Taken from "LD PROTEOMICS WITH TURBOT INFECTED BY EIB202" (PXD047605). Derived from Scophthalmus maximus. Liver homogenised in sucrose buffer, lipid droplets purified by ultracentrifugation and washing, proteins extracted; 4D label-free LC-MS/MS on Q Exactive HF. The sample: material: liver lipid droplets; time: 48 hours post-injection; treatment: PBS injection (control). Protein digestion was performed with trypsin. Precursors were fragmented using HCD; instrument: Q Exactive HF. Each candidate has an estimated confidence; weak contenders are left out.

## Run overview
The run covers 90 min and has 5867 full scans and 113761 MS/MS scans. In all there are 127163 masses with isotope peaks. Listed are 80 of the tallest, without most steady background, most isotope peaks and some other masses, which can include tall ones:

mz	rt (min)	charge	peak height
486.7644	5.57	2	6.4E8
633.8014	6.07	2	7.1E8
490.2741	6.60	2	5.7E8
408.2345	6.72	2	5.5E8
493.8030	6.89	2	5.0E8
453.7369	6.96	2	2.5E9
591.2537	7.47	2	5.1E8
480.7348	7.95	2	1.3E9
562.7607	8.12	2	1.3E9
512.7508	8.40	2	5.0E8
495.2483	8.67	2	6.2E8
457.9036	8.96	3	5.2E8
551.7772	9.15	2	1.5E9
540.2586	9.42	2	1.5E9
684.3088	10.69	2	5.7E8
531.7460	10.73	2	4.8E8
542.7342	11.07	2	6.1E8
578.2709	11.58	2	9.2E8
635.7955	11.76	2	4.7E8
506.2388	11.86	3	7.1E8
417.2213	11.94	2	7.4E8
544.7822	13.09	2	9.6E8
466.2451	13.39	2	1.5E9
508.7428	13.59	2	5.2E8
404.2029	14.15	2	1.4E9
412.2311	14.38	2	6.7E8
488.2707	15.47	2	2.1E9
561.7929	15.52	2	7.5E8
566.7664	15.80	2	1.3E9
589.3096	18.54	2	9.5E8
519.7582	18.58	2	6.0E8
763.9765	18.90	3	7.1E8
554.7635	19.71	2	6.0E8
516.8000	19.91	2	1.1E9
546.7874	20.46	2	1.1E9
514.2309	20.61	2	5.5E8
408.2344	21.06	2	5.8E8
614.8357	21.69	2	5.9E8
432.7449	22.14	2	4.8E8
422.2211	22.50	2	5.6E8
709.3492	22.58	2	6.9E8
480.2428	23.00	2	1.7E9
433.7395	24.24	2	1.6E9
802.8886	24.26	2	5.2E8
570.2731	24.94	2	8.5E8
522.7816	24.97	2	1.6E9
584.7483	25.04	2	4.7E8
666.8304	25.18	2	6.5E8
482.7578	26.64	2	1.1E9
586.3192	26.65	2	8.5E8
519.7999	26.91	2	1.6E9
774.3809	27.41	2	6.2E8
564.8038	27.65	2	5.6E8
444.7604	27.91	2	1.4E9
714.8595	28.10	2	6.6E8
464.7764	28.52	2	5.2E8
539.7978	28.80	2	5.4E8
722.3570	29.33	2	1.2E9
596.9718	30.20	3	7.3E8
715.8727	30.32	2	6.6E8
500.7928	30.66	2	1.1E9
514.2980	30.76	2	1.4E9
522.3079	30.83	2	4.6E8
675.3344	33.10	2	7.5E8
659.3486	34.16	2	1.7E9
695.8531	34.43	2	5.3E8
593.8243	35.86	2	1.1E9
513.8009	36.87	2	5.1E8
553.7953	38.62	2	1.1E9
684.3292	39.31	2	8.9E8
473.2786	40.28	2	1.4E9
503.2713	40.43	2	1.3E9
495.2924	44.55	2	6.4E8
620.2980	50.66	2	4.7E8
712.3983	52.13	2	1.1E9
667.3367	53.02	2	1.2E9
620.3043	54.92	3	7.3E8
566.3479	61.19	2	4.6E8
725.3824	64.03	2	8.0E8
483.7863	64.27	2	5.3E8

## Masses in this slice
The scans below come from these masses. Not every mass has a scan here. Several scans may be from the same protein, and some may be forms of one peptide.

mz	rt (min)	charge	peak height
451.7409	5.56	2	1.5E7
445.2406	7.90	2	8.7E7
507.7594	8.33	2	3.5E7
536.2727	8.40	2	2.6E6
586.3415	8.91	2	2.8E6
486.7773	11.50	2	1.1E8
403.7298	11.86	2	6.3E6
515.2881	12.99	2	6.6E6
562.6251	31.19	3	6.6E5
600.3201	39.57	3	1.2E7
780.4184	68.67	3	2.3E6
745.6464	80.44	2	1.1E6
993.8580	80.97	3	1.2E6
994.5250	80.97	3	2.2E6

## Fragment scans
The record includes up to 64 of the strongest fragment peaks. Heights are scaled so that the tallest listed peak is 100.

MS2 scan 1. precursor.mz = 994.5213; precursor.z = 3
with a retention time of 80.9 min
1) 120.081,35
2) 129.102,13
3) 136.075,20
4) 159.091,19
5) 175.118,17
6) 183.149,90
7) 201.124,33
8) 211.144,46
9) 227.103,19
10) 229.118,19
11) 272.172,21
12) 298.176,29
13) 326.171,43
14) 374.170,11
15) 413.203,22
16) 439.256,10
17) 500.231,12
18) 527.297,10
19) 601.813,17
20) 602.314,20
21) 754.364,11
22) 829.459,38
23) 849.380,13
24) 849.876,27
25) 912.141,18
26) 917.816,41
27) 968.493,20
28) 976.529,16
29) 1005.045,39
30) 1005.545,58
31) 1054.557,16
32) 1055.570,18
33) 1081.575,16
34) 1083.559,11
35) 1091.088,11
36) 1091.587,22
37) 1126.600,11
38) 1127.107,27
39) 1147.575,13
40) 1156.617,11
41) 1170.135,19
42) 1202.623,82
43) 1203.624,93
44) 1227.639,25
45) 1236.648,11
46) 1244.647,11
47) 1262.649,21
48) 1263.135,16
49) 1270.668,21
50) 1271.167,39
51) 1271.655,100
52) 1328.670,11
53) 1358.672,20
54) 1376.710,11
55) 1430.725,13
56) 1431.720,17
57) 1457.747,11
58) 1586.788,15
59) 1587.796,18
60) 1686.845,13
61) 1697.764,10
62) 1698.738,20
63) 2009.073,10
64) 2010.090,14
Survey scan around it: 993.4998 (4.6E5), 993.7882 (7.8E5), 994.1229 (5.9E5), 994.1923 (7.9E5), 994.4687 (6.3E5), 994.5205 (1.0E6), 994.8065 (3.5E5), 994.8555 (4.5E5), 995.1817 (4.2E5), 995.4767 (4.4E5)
Explained peaks:
175.118	y1
968.493	y8
1081.575	y9
1244.647	y10
1358.672	y11
1457.747	y12
1586.788	y13
2009.073	y17
1005.045	y17++
1055.570	y18++
1091.088	y19++
1126.600	y20++
1170.135	y21++
1227.639	y22++
1271.167	y23++
917.816	y25+++
229.118	b2
326.171	b3
439.256	b4
1262.649	y23-NH3++
1376.710	b14-NH3
201.124	a2
298.176	a3
413.203	PISN(+0.98) internal
136.075	Imm-Y
1005.545	y17++ 13C
1091.587	y19++ 13C
1127.107	y20++ 13C
1587.796	y13 13C
2010.090	y17 13C
Match: DLPISN(+0.98)SAATPLLVEVNYLSNHNDIIR at M+2
Estimated confidence: fairly high, 90%
Source protein: Putative CD209 antigen-like protein 2 (SMAX5B_000488, A0A2U9CLI8)

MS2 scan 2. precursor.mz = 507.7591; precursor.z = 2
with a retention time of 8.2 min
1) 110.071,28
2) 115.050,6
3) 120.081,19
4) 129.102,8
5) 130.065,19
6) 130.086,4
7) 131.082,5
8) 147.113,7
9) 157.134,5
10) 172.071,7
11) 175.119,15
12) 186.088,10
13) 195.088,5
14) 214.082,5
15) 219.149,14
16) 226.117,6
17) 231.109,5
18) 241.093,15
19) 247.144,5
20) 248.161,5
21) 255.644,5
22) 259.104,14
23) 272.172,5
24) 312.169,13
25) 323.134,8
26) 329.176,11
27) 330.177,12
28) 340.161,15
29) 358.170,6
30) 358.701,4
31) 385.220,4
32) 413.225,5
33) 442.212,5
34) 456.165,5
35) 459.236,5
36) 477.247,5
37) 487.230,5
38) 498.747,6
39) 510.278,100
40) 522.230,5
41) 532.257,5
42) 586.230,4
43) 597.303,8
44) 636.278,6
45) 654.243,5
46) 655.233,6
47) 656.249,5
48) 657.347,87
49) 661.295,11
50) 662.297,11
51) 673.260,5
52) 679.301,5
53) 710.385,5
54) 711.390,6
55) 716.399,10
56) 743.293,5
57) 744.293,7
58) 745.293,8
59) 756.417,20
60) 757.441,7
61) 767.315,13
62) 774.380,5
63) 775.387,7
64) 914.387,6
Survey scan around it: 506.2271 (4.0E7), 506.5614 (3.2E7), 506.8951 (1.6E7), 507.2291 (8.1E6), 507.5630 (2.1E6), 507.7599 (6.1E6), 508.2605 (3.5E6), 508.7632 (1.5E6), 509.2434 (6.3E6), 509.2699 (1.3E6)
Explained peaks:
175.119	y1
413.225	y3
510.278	y4
657.347	y5
329.176	y5++
756.417	y6
115.050	b2
172.071	b3
259.104	b4
358.170	b5
241.093	b4-H2O
340.161	b5-H2O
487.230	b6-H2O
231.109	a4
330.177	a5
219.149	VF-CO internal
247.144	VF internal
110.071	Imm-H
120.081	Imm-F
Match: GGGSVFPTHR
Estimated confidence: high, 99%
Source protein: Putative CD209 antigen-like protein 2 (SMAX5B_000488, A0A2U9CLI8)

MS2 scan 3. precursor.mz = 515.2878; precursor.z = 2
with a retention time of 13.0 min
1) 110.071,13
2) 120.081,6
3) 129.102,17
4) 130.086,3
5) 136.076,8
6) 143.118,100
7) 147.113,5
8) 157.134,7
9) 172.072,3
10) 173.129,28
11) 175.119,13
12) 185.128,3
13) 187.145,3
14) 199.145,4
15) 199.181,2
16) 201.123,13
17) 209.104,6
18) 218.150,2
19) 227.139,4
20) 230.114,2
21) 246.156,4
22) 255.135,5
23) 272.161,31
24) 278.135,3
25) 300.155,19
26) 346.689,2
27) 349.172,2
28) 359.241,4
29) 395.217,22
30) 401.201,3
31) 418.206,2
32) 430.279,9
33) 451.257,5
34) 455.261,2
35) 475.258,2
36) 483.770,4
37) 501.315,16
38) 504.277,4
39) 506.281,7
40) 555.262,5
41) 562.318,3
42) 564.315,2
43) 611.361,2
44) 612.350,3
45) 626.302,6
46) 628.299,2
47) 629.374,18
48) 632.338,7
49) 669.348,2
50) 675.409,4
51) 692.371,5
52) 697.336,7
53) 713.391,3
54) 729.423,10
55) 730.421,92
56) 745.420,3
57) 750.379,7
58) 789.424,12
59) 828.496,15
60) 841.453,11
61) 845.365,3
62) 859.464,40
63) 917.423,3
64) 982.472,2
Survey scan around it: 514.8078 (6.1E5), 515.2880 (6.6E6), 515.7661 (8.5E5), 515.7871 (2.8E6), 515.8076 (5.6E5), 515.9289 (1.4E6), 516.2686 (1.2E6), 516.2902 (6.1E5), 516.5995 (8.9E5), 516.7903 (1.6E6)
Explained peaks:
175.119	y1
246.156	y2
359.241	y3
430.279	y4
501.315	y5
629.374	y6
730.421	y7
859.464	y8
300.155	b2
401.201	b3
612.350	y6-NH3
713.391	y7-NH3
841.453	y8-H2O
143.118	a1
272.161	a2
506.281	parent-H2O++
157.134	AL-CO internal
185.128	AL internal
230.114	TQ internal
Match: (+57.02)-LETQAALAR
Estimated confidence: fairly high, 85%
Source protein: Putative CD209 antigen-like protein 2 (SMAX5B_000488, A0A2U9CLI8)

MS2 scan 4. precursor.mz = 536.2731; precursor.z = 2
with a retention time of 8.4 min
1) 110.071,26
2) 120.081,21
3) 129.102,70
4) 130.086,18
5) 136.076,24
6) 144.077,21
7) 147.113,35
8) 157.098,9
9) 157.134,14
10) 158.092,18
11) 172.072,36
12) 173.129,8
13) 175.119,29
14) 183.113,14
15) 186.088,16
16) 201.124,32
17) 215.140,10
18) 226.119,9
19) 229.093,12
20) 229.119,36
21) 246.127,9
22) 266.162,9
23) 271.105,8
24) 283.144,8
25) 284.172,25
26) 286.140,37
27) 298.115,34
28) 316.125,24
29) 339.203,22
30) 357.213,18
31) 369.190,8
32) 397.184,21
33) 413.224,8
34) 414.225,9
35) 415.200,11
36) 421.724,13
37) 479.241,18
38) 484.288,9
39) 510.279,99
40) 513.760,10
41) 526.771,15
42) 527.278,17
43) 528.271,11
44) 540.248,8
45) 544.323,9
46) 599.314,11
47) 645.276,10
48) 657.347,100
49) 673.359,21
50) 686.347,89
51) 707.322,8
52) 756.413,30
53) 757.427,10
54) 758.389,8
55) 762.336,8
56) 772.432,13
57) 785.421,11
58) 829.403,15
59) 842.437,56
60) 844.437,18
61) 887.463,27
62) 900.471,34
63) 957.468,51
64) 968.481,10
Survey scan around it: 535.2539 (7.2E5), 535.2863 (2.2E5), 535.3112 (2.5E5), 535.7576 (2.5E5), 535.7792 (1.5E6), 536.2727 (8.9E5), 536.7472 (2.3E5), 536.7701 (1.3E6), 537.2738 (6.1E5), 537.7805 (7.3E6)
Relative to scan 2, the neutral mass is about 57.03 Da heavier. The peaks in common include that scan's y1, y3, y4, y5 and y6. Shifted by that mass: scan 2's b3 to 229.093, b4 to 316.125.
Explained peaks:
175.119	y1
413.224	y3
510.279	y4
657.347	y5
756.413	y6
900.471	y8
172.072	b2
229.093	b3
316.125	b4
158.092	y1-NH3
298.115	b4-H2O
397.184	b5-H2O
144.077	a2
110.071	Imm-H
120.081	Imm-F
Match: (+57.02)-GGGSVFPTHR
Estimated confidence: medium, 65%
Source protein: Putative CD209 antigen-like protein 2 (SMAX5B_000488, A0A2U9CLI8), if the peptide is right

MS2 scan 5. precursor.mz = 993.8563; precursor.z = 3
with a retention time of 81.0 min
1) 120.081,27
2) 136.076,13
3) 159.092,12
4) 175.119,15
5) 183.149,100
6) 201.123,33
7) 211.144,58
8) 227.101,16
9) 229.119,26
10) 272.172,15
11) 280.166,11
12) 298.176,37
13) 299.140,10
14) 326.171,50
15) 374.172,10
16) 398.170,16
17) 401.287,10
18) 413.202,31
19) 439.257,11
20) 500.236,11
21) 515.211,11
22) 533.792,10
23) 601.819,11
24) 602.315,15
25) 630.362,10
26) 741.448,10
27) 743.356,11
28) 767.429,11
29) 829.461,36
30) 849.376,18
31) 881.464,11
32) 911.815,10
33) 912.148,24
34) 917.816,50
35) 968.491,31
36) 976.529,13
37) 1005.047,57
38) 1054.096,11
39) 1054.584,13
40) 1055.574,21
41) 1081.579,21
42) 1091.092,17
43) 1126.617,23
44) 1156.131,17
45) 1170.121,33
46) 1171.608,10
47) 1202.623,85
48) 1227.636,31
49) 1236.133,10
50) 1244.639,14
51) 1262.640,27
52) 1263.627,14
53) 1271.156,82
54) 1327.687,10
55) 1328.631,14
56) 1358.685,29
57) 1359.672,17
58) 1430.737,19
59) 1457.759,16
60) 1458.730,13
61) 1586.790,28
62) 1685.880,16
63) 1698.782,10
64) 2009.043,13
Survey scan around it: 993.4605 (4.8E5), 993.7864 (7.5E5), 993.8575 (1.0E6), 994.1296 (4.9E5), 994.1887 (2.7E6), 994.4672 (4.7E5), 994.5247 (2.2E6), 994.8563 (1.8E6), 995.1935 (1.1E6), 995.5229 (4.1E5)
Explained peaks:
175.119	y1
401.287	y3
630.362	y5
767.429	y6
881.464	y7
968.491	y8
1081.579	y9
1244.639	y10
1358.685	y11
1457.759	y12
1586.790	y13
1685.880	y14
1005.047	y17++
1055.574	y18++
1091.092	y19++
1126.617	y20++
1170.121	y21++
1227.636	y22++
1271.156	y23++
1327.687	y24++
917.816	y25+++
229.119	b2
326.171	b3
439.257	b4
1262.640	y23-NH3++
201.123	a2
298.176	a3
183.149	LP-CO internal
211.144	LP internal
413.202	PISN(+0.98) internal
500.236	PISN(+0.98)S internal
136.076	Imm-Y
Match: DLPISN(+0.98)SAATPLLVEVNYLSNHNDIIR
Estimated confidence: high, 99%
Source protein: Putative CD209 antigen-like protein 2 (SMAX5B_000488, A0A2U9CLI8)

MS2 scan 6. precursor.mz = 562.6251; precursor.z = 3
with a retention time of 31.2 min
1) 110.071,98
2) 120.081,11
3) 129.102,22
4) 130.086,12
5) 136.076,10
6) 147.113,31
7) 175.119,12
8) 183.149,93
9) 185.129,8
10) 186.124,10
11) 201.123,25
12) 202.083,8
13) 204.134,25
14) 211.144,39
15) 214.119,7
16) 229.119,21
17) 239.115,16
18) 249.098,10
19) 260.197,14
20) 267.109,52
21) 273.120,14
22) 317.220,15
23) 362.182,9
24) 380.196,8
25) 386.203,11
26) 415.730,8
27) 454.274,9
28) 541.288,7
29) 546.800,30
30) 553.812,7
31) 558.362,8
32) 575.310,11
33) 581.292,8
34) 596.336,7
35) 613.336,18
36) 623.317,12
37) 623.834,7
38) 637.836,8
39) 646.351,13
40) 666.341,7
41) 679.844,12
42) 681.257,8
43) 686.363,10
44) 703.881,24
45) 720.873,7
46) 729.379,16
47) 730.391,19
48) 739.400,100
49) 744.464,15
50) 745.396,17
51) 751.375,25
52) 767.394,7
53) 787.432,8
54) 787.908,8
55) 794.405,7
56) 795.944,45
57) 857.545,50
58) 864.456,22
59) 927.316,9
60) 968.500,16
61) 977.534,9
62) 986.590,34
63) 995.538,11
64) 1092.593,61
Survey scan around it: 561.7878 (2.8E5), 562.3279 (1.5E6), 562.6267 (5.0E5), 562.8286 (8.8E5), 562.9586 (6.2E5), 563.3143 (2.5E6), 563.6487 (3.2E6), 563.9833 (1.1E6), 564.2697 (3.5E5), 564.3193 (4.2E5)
Explained peaks:
175.119	y1
968.500	y8
541.288	y9++
679.844	y11++
729.379	y12++
229.119	b2
613.336	y5-NH3
201.123	a2
110.071	Imm-H
136.076	Imm-Y
Match: VEVNYLSNHNDIIR
Estimated confidence: medium, 65%
Source protein: Putative CD209 antigen-like protein 2 (SMAX5B_000488, A0A2U9CLI8), if the peptide is right

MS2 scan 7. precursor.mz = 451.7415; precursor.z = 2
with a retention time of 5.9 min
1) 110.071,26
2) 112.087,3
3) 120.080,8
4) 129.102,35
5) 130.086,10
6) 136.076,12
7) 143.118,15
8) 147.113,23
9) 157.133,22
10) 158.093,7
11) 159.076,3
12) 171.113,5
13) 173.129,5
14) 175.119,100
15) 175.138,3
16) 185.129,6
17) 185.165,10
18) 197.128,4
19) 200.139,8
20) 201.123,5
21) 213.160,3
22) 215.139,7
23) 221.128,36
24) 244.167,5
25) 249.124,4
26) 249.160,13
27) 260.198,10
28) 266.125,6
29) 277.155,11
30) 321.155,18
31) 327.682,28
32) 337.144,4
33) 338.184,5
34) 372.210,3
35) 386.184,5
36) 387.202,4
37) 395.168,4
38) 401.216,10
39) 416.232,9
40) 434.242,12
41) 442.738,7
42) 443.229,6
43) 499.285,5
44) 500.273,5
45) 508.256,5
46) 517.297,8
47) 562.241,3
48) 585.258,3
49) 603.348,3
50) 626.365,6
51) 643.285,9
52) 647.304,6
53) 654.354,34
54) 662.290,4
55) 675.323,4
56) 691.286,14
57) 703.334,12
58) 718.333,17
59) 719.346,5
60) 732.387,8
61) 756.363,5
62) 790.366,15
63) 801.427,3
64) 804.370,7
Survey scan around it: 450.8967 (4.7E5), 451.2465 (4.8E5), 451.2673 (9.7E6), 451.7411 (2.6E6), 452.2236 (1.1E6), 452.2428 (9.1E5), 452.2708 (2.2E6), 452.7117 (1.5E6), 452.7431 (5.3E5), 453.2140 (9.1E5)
Explained peaks:
147.113	y1
260.198	y2
517.297	y4
654.354	y5
327.682	y5++
801.427	y6
401.216	y6++
249.124	b2
386.184	b3
643.285	b5
756.363	b6
129.102	y1-H2O
130.086	y1-NH3
372.210	y3-NH3
499.285	y4-H2O
500.273	y4-NH3
221.128	a2
442.738	parent-H2O++
443.229	parent-NH3++
395.168	HQE internal
110.071	Imm-H
120.080	Imm-F
Match: TFHQELK
Estimated confidence: fairly high, 95%
Source protein: Putative CD209 antigen-like protein 2 (SMAX5B_000488, A0A2U9CLI8)

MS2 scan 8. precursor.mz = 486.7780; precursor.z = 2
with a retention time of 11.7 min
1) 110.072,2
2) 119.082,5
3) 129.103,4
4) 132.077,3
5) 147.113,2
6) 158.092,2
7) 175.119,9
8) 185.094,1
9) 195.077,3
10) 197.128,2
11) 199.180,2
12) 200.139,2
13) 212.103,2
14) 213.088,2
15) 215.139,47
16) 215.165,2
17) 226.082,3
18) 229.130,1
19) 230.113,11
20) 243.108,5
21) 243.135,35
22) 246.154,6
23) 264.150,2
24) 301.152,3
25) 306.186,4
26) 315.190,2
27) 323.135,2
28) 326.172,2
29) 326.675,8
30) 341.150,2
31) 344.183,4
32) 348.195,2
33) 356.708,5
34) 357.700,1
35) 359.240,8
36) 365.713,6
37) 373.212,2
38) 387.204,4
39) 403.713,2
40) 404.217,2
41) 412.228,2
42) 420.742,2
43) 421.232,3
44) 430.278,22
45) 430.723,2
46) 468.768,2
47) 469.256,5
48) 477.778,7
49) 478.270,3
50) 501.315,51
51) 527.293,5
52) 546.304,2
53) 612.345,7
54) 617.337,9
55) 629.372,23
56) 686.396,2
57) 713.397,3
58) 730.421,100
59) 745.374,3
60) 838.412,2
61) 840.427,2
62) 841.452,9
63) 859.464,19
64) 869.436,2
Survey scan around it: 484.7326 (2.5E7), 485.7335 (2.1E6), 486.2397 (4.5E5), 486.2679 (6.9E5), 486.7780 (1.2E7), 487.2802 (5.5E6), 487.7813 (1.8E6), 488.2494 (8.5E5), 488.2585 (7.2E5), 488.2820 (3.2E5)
Relative to scan 3, the neutral mass is about 57.02 Da lighter. The peaks in common include that scan's y1, y2, y3, y4, y5, y6, y7 and y8. Moved by the same mass: scan 3's b2 to 243.135, b3 to 344.183.
Explained peaks:
175.119	y1
246.154	y2
359.240	y3
430.278	y4
501.315	y5
629.372	y6
315.190	y6++
730.421	y7
365.713	y7++
859.464	y8
243.135	b2
344.183	b3
158.092	y1-NH3
229.130	y2-NH3
612.345	y6-NH3
713.397	y7-NH3
356.708	y7-H2O++
841.452	y8-H2O
421.232	y8-H2O++
326.172	b3-H2O
215.139	a2
212.103	TQ-H2O internal
230.113	TQ internal
301.152	TQA internal
Match: LETQAALAR
Estimated confidence: high, 99%
Source protein: Putative CD209 antigen-like protein 2 (SMAX5B_000488, A0A2U9CLI8)

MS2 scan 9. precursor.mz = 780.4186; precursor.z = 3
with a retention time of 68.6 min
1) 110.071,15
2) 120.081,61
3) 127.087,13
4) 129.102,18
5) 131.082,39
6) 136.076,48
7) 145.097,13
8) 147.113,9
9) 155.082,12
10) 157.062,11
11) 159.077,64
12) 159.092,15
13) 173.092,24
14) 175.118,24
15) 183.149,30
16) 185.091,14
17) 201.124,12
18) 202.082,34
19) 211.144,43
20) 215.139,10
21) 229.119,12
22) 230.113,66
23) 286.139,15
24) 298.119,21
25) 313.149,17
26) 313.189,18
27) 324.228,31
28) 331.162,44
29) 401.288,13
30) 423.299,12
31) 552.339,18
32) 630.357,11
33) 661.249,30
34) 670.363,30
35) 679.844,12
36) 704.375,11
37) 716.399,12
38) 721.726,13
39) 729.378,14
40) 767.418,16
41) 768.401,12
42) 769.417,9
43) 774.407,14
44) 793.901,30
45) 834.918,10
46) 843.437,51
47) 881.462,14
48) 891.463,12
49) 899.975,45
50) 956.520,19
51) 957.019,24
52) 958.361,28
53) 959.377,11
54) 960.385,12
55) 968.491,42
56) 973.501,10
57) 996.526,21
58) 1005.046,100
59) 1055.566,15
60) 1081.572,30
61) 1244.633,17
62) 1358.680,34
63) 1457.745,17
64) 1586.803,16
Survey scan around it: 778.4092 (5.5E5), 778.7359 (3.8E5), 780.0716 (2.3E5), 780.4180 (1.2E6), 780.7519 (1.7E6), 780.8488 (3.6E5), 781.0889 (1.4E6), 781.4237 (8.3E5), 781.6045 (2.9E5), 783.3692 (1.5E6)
Relative to scan 5, this peptide measures about 640.31 Da lighter. Shared peaks include that scan's y8, y9, y10, y11, y12, y13, y17++ and y18++.
Explained peaks:
175.118	y1
401.288	y3
630.357	y5
767.418	y6
881.462	y7
968.491	y8
1081.572	y9
1244.633	y10
1358.680	y11
679.844	y11++
1457.745	y12
729.378	y12++
1586.803	y13
793.901	y13++
843.437	y14++
899.975	y15++
956.520	y16++
1005.046	y17++
1055.566	y18++
159.077	b2
230.113	b3
331.162	b4
834.918	y14-NH3++
891.463	y15-NH3++
996.526	y17-NH3++
313.149	b4-H2O
131.082	a2
774.407	parent-H2O+++
145.097	AT-CO internal
155.082	AT-H2O internal
173.092	AT internal
183.149	PL-CO internal
201.124	LS internal
202.082	SN internal
211.144	PL internal
229.119	VE internal
324.228	PLL internal
423.299	PLLV internal
552.339	PLLVE internal
110.071	Imm-H
136.076	Imm-Y
957.019	y16++ 13C
Match: SAATPLLVEVNYLSNHNDIIR
Estimated confidence: high, 99%
Source protein: Putative CD209 antigen-like protein 2 (SMAX5B_000488, A0A2U9CLI8)

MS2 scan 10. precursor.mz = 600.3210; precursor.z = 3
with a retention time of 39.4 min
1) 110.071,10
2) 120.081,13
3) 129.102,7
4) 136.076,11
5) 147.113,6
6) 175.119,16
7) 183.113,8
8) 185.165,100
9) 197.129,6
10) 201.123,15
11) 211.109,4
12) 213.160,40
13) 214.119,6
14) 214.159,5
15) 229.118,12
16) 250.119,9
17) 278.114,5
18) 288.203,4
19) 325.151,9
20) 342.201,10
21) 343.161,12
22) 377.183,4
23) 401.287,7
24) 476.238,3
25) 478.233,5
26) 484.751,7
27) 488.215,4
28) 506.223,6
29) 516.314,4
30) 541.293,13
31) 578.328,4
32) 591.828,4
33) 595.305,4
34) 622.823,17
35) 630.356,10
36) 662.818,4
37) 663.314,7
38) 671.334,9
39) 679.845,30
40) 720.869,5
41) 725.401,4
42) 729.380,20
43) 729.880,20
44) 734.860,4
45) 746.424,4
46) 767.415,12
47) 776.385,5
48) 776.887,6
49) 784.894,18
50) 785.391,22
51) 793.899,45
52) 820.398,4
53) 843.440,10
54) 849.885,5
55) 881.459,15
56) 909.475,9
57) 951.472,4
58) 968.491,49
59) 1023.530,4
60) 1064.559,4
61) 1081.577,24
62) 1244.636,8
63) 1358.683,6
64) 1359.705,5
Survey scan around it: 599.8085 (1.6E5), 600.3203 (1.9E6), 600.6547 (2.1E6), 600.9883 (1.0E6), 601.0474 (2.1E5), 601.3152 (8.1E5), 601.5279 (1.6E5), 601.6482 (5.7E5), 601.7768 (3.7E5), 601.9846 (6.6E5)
Compared with scan 9, this peptide measures about 540.29 Da lighter. The peaks in common include scan 9's y8, y9, y10, y11, y11++, y12++, y13++ and y14++.
Explained peaks:
175.119	y1
288.203	y2
401.287	y3
516.314	y4
630.356	y5
767.415	y6
881.459	y7
968.491	y8
484.751	y8++
1081.577	y9
541.293	y9++
1244.636	y10
622.823	y10++
1358.683	y11
679.845	y11++
729.380	y12++
793.899	y13++
843.440	y14++
213.160	b2
342.201	b3
951.472	y8-NH3
476.238	y8-NH3++
671.334	y11-NH3++
720.869	y12-NH3++
784.894	y13-H2O++
785.391	y13-NH3++
185.165	a2
183.113	LS-H2O internal
201.123	LS internal
211.109	VE-H2O internal
214.119	VN internal
229.118	VE internal
250.119	NY-CO internal
278.114	NY internal
325.151	EVN-H2O internal
343.161	EVN internal
377.183	VNY internal
478.233	NYLS internal
506.223	EVNY internal
110.071	Imm-H
136.076	Imm-Y
729.880	y12++ 13C
Match: LVEVNYLSNHNDIIR
Estimated confidence: high, 99%
Source protein: Putative CD209 antigen-like protein 2 (SMAX5B_000488, A0A2U9CLI8)

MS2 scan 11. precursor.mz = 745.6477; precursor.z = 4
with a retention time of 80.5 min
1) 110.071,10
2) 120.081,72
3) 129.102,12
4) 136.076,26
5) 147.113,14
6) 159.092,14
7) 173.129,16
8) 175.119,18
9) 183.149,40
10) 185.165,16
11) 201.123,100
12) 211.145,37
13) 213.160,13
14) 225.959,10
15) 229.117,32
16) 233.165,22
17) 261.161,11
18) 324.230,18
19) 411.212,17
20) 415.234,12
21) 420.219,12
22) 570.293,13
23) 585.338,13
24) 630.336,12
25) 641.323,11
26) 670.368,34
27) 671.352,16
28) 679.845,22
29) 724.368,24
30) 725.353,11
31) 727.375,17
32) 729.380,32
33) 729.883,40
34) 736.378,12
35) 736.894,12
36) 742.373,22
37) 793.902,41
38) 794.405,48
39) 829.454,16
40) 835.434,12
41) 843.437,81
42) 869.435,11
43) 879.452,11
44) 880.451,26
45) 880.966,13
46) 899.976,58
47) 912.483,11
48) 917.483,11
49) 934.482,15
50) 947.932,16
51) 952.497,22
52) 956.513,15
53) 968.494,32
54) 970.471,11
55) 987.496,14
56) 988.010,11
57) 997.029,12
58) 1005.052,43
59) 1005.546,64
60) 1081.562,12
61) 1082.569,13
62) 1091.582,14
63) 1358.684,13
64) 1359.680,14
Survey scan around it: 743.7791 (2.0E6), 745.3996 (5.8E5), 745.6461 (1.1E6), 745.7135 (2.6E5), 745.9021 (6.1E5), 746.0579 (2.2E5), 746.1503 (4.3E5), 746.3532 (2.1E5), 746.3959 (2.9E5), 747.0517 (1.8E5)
Explained peaks:
175.119	y1
968.494	y8
1081.562	y9
1358.684	y11
679.845	y11++
729.380	y12++
793.902	y13++
843.437	y14++
899.976	y15++
956.513	y16++
1005.052	y17++
670.368	y17+++
917.483	y25+++
229.117	b2
727.375	b7
869.435	b9
970.471	b10
1082.569	y19-NH3++
201.123	a2
183.149	LP-CO internal
185.165	LV-CO internal
211.145	LP internal
213.160	LV internal
324.230	LPI internal
570.293	PISNSA internal
110.071	Imm-H
136.076	Imm-Y
729.883	y12++ 13C
794.405	y13++ 13C
1005.546	y17++ 13C
1359.680	y11 13C
Match: DLPISNSAATPLLVEVNYLSNHNDIIR at M+1
Estimated confidence: high, 99%
Source protein: Putative CD209 antigen-like protein 2 (SMAX5B_000488, A0A2U9CLI8)

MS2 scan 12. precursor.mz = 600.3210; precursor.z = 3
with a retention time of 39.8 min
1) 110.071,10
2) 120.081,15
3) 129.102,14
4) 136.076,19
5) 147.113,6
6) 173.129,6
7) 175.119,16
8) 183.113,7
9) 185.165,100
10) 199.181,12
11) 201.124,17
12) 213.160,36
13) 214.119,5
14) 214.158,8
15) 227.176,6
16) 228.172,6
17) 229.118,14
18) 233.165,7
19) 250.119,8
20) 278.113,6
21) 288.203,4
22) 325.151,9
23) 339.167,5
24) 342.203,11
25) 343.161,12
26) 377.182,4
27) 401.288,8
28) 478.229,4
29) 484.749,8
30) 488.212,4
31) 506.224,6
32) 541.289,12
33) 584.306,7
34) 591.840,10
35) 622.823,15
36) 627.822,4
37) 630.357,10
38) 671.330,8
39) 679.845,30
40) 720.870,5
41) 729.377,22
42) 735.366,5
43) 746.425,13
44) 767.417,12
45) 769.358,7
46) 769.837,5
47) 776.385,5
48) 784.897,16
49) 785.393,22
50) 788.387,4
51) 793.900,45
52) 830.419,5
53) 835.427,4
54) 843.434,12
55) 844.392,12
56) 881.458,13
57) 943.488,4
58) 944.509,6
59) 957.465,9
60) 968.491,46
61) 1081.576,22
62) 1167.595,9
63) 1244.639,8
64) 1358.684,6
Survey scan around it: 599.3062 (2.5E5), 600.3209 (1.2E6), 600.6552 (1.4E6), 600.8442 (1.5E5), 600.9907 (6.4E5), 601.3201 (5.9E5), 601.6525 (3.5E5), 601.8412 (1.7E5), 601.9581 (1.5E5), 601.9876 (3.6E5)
The same precursor as scan 10 and at about the same time. Recurring here: that scan's y9++, y10, y10++, y11, y11++, y12++, y13++ and y14++.
Explained peaks:
175.119	y1
288.203	y2
401.288	y3
630.357	y5
767.417	y6
881.458	y7
968.491	y8
484.749	y8++
1081.576	y9
541.289	y9++
1244.639	y10
622.823	y10++
1358.684	y11
679.845	y11++
729.377	y12++
793.900	y13++
843.434	y14++
213.160	b2
342.203	b3
671.330	y11-NH3++
720.870	y12-NH3++
784.897	y13-H2O++
785.393	y13-NH3++
185.165	a2
173.129	LS-CO internal
183.113	LS-H2O internal
199.181	II-CO internal
201.124	LS internal
214.119	VN internal
227.176	II internal
229.118	VE internal
250.119	NY-CO internal
278.113	NY internal
325.151	EVN-H2O internal
343.161	EVN internal
377.182	VNY internal
478.229	NYLS internal
506.224	EVNY internal
110.071	Imm-H
136.076	Imm-Y
Match: LVEVNYLSNHNDIIR
Estimated confidence: high, 99%
Source protein: Putative CD209 antigen-like protein 2 (SMAX5B_000488, A0A2U9CLI8)

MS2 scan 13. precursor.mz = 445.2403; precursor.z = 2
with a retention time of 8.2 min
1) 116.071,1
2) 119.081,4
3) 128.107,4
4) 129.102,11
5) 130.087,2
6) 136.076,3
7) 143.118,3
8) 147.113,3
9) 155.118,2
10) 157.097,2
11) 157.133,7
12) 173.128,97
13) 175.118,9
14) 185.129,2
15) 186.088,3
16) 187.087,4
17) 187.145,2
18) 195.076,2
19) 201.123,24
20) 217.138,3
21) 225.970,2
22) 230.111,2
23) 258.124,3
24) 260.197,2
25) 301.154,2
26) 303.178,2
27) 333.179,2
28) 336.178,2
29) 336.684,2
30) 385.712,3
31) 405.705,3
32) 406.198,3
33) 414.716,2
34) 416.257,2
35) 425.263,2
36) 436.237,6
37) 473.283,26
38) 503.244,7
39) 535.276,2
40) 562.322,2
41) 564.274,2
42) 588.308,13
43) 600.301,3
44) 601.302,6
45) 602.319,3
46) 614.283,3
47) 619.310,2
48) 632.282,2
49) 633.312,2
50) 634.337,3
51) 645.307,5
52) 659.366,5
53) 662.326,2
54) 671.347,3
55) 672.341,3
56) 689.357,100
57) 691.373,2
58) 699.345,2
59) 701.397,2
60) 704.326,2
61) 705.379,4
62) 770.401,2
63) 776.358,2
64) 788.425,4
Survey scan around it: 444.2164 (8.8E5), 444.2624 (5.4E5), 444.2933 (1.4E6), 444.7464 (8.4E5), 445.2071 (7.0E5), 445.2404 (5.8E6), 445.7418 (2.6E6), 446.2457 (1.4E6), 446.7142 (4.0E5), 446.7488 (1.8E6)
Explained peaks:
175.118	y1
303.178	y2
416.257	y3
473.283	y4
588.308	y5
689.357	y6
788.425	y7
201.123	b2
671.347	y6-H2O
336.178	y6-H2O++
385.712	y7-H2O++
173.128	a2
436.237	parent-H2O++
Match: TVTDGLQR
Estimated confidence: high, 99%
Source protein: Putative CD209 antigen-like protein 2 (SMAX5B_000488, A0A2U9CLI8)

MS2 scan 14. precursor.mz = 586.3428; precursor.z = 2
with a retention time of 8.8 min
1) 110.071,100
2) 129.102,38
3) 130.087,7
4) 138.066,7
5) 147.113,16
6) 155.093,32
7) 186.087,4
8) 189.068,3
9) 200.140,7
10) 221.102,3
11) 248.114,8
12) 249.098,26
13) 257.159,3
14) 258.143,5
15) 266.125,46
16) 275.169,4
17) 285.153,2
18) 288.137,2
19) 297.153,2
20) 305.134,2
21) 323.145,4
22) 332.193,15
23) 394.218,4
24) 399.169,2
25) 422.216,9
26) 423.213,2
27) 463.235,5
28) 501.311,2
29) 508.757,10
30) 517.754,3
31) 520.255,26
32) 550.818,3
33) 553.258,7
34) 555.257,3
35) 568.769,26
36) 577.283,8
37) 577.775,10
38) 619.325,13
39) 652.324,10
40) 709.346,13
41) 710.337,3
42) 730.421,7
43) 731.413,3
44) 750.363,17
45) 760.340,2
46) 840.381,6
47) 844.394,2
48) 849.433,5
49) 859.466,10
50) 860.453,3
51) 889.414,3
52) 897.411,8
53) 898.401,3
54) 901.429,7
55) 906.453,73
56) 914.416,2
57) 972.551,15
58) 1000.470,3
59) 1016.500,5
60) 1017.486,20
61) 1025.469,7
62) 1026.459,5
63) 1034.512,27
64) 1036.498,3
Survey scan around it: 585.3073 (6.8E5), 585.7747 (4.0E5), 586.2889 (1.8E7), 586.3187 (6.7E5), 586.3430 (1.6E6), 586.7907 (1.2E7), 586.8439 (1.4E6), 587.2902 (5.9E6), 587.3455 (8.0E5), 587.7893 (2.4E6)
Against scan 3, this peptide measures about 142.11 Da heavier. Shared peaks include that scan's y5, y7 and y8.
Explained peaks:
501.311	y5
730.421	y7
859.466	y8
972.551	y9
550.818	y10++
200.140	b2
Match: AKLETQAALAR
Estimated confidence: fairly high, 85%
Source protein: Putative CD209 antigen-like protein 2 (SMAX5B_000488, A0A2U9CLI8)

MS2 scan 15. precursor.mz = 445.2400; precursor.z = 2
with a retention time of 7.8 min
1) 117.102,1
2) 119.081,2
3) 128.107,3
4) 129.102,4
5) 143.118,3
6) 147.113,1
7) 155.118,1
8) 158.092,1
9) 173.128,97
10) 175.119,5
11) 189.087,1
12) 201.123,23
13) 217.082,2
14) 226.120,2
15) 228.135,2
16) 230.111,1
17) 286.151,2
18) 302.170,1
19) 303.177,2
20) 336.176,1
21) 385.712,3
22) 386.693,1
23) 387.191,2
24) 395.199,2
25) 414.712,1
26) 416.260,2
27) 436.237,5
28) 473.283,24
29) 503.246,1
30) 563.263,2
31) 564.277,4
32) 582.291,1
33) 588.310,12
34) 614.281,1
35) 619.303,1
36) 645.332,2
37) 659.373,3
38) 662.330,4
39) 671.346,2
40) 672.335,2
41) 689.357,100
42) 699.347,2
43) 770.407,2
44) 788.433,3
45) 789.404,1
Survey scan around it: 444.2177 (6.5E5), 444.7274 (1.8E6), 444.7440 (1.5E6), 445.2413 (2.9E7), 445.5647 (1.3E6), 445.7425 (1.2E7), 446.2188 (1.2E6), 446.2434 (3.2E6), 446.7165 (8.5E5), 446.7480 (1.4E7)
The same precursor as scan 13 and at about the same time. Recurring here: scan 13's b2, y1, y2, y3, y4, y5, y6 and y7.
Explained peaks:
175.119	y1
303.177	y2
416.260	y3
473.283	y4
588.310	y5
689.357	y6
788.433	y7
201.123	b2
302.170	b3
158.092	y1-NH3
286.151	y2-NH3
671.346	y6-H2O
672.335	y6-NH3
336.176	y6-H2O++
770.407	y7-H2O
385.712	y7-H2O++
173.128	a2
436.237	parent-H2O++
189.087	TD-CO internal
217.082	TD internal
Match: TVTDGLQR
Estimated confidence: high, 99%
Source protein: Putative CD209 antigen-like protein 2 (SMAX5B_000488, A0A2U9CLI8)

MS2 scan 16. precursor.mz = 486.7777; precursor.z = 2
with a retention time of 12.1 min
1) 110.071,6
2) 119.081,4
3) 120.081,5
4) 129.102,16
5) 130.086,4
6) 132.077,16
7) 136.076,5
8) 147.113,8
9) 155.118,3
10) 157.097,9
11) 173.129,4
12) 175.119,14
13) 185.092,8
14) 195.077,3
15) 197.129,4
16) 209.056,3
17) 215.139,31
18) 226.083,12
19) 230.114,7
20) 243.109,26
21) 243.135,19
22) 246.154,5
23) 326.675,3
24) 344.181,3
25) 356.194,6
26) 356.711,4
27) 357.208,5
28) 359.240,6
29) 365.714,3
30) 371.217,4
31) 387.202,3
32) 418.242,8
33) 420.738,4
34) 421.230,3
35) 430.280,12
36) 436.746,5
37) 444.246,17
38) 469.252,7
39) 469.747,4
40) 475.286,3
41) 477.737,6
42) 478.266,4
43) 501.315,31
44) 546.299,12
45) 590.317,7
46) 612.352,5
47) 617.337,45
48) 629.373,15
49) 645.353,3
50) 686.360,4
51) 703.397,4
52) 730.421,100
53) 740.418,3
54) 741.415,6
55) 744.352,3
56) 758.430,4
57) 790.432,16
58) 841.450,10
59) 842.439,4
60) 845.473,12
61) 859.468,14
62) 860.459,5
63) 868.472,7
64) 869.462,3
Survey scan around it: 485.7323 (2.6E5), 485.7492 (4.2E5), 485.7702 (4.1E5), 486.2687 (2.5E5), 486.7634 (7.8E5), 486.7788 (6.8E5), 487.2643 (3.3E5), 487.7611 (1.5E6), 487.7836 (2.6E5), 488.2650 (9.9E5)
Same precursor as scan 8 and at about the same time. Recurring here: that scan's y2, y3, y4, y5, y6, y7, y7++ and y8.
Explained peaks:
175.119	y1
246.154	y2
359.240	y3
430.280	y4
501.315	y5
629.373	y6
730.421	y7
365.714	y7++
859.468	y8
243.135	b2
344.181	b3
612.352	y6-NH3
356.711	y7-H2O++
841.450	y8-H2O
842.439	y8-NH3
421.230	y8-H2O++
215.139	a2
478.266	parent-NH3++
230.114	TQ internal
Match: LETQAALAR
Estimated confidence: high, 99%
Source protein: Putative CD209 antigen-like protein 2 (SMAX5B_000488, A0A2U9CLI8)

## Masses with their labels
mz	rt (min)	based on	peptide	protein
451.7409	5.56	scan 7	TFHQELK	Putative CD209 antigen-like protein 2 (A0A2U9CLI8)
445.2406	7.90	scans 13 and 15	TVTDGLQR	Putative CD209 antigen-like protein 2 (A0A2U9CLI8)
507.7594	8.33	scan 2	GGGSVFPTHR	Putative CD209 antigen-like protein 2 (A0A2U9CLI8)
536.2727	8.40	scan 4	(+57.02)-GGGSVFPTHR (uncertain)	Putative CD209 antigen-like protein 2 (A0A2U9CLI8), if the peptide is right
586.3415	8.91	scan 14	AKLETQAALAR	Putative CD209 antigen-like protein 2 (A0A2U9CLI8)
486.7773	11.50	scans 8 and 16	LETQAALAR	Putative CD209 antigen-like protein 2 (A0A2U9CLI8)
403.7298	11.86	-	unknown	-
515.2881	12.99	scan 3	(+57.02)-LETQAALAR	Putative CD209 antigen-like protein 2 (A0A2U9CLI8)
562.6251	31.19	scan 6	VEVNYLSNHNDIIR (uncertain)	Putative CD209 antigen-like protein 2 (A0A2U9CLI8), if the peptide is right
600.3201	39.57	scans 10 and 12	LVEVNYLSNHNDIIR	Putative CD209 antigen-like protein 2 (A0A2U9CLI8)
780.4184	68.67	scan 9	SAATPLLVEVNYLSNHNDIIR	Putative CD209 antigen-like protein 2 (A0A2U9CLI8)
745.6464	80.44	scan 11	DLPISNSAATPLLVEVNYLSNHNDIIR at M+1	Putative CD209 antigen-like protein 2 (A0A2U9CLI8)
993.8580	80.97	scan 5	DLPISN(+0.98)SAATPLLVEVNYLSNHNDIIR	Putative CD209 antigen-like protein 2 (A0A2U9CLI8)
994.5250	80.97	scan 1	DLPISN(+0.98)SAATPLLVEVNYLSNHNDIIR at M+2	Putative CD209 antigen-like protein 2 (A0A2U9CLI8)

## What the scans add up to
- Scans 1, 2, 3, 5, 7, 8, 9, 10, 11, 12, 13, 14, 15 and 16: 8 peptides of Putative CD209 antigen-like protein 2 (SMAX5B_000488, A0A2U9CLI8). These scans cover residues 14-23, 52-89, 92-98 and 106-113 of its 517 residues. Scans 4 and 6 may belong here too.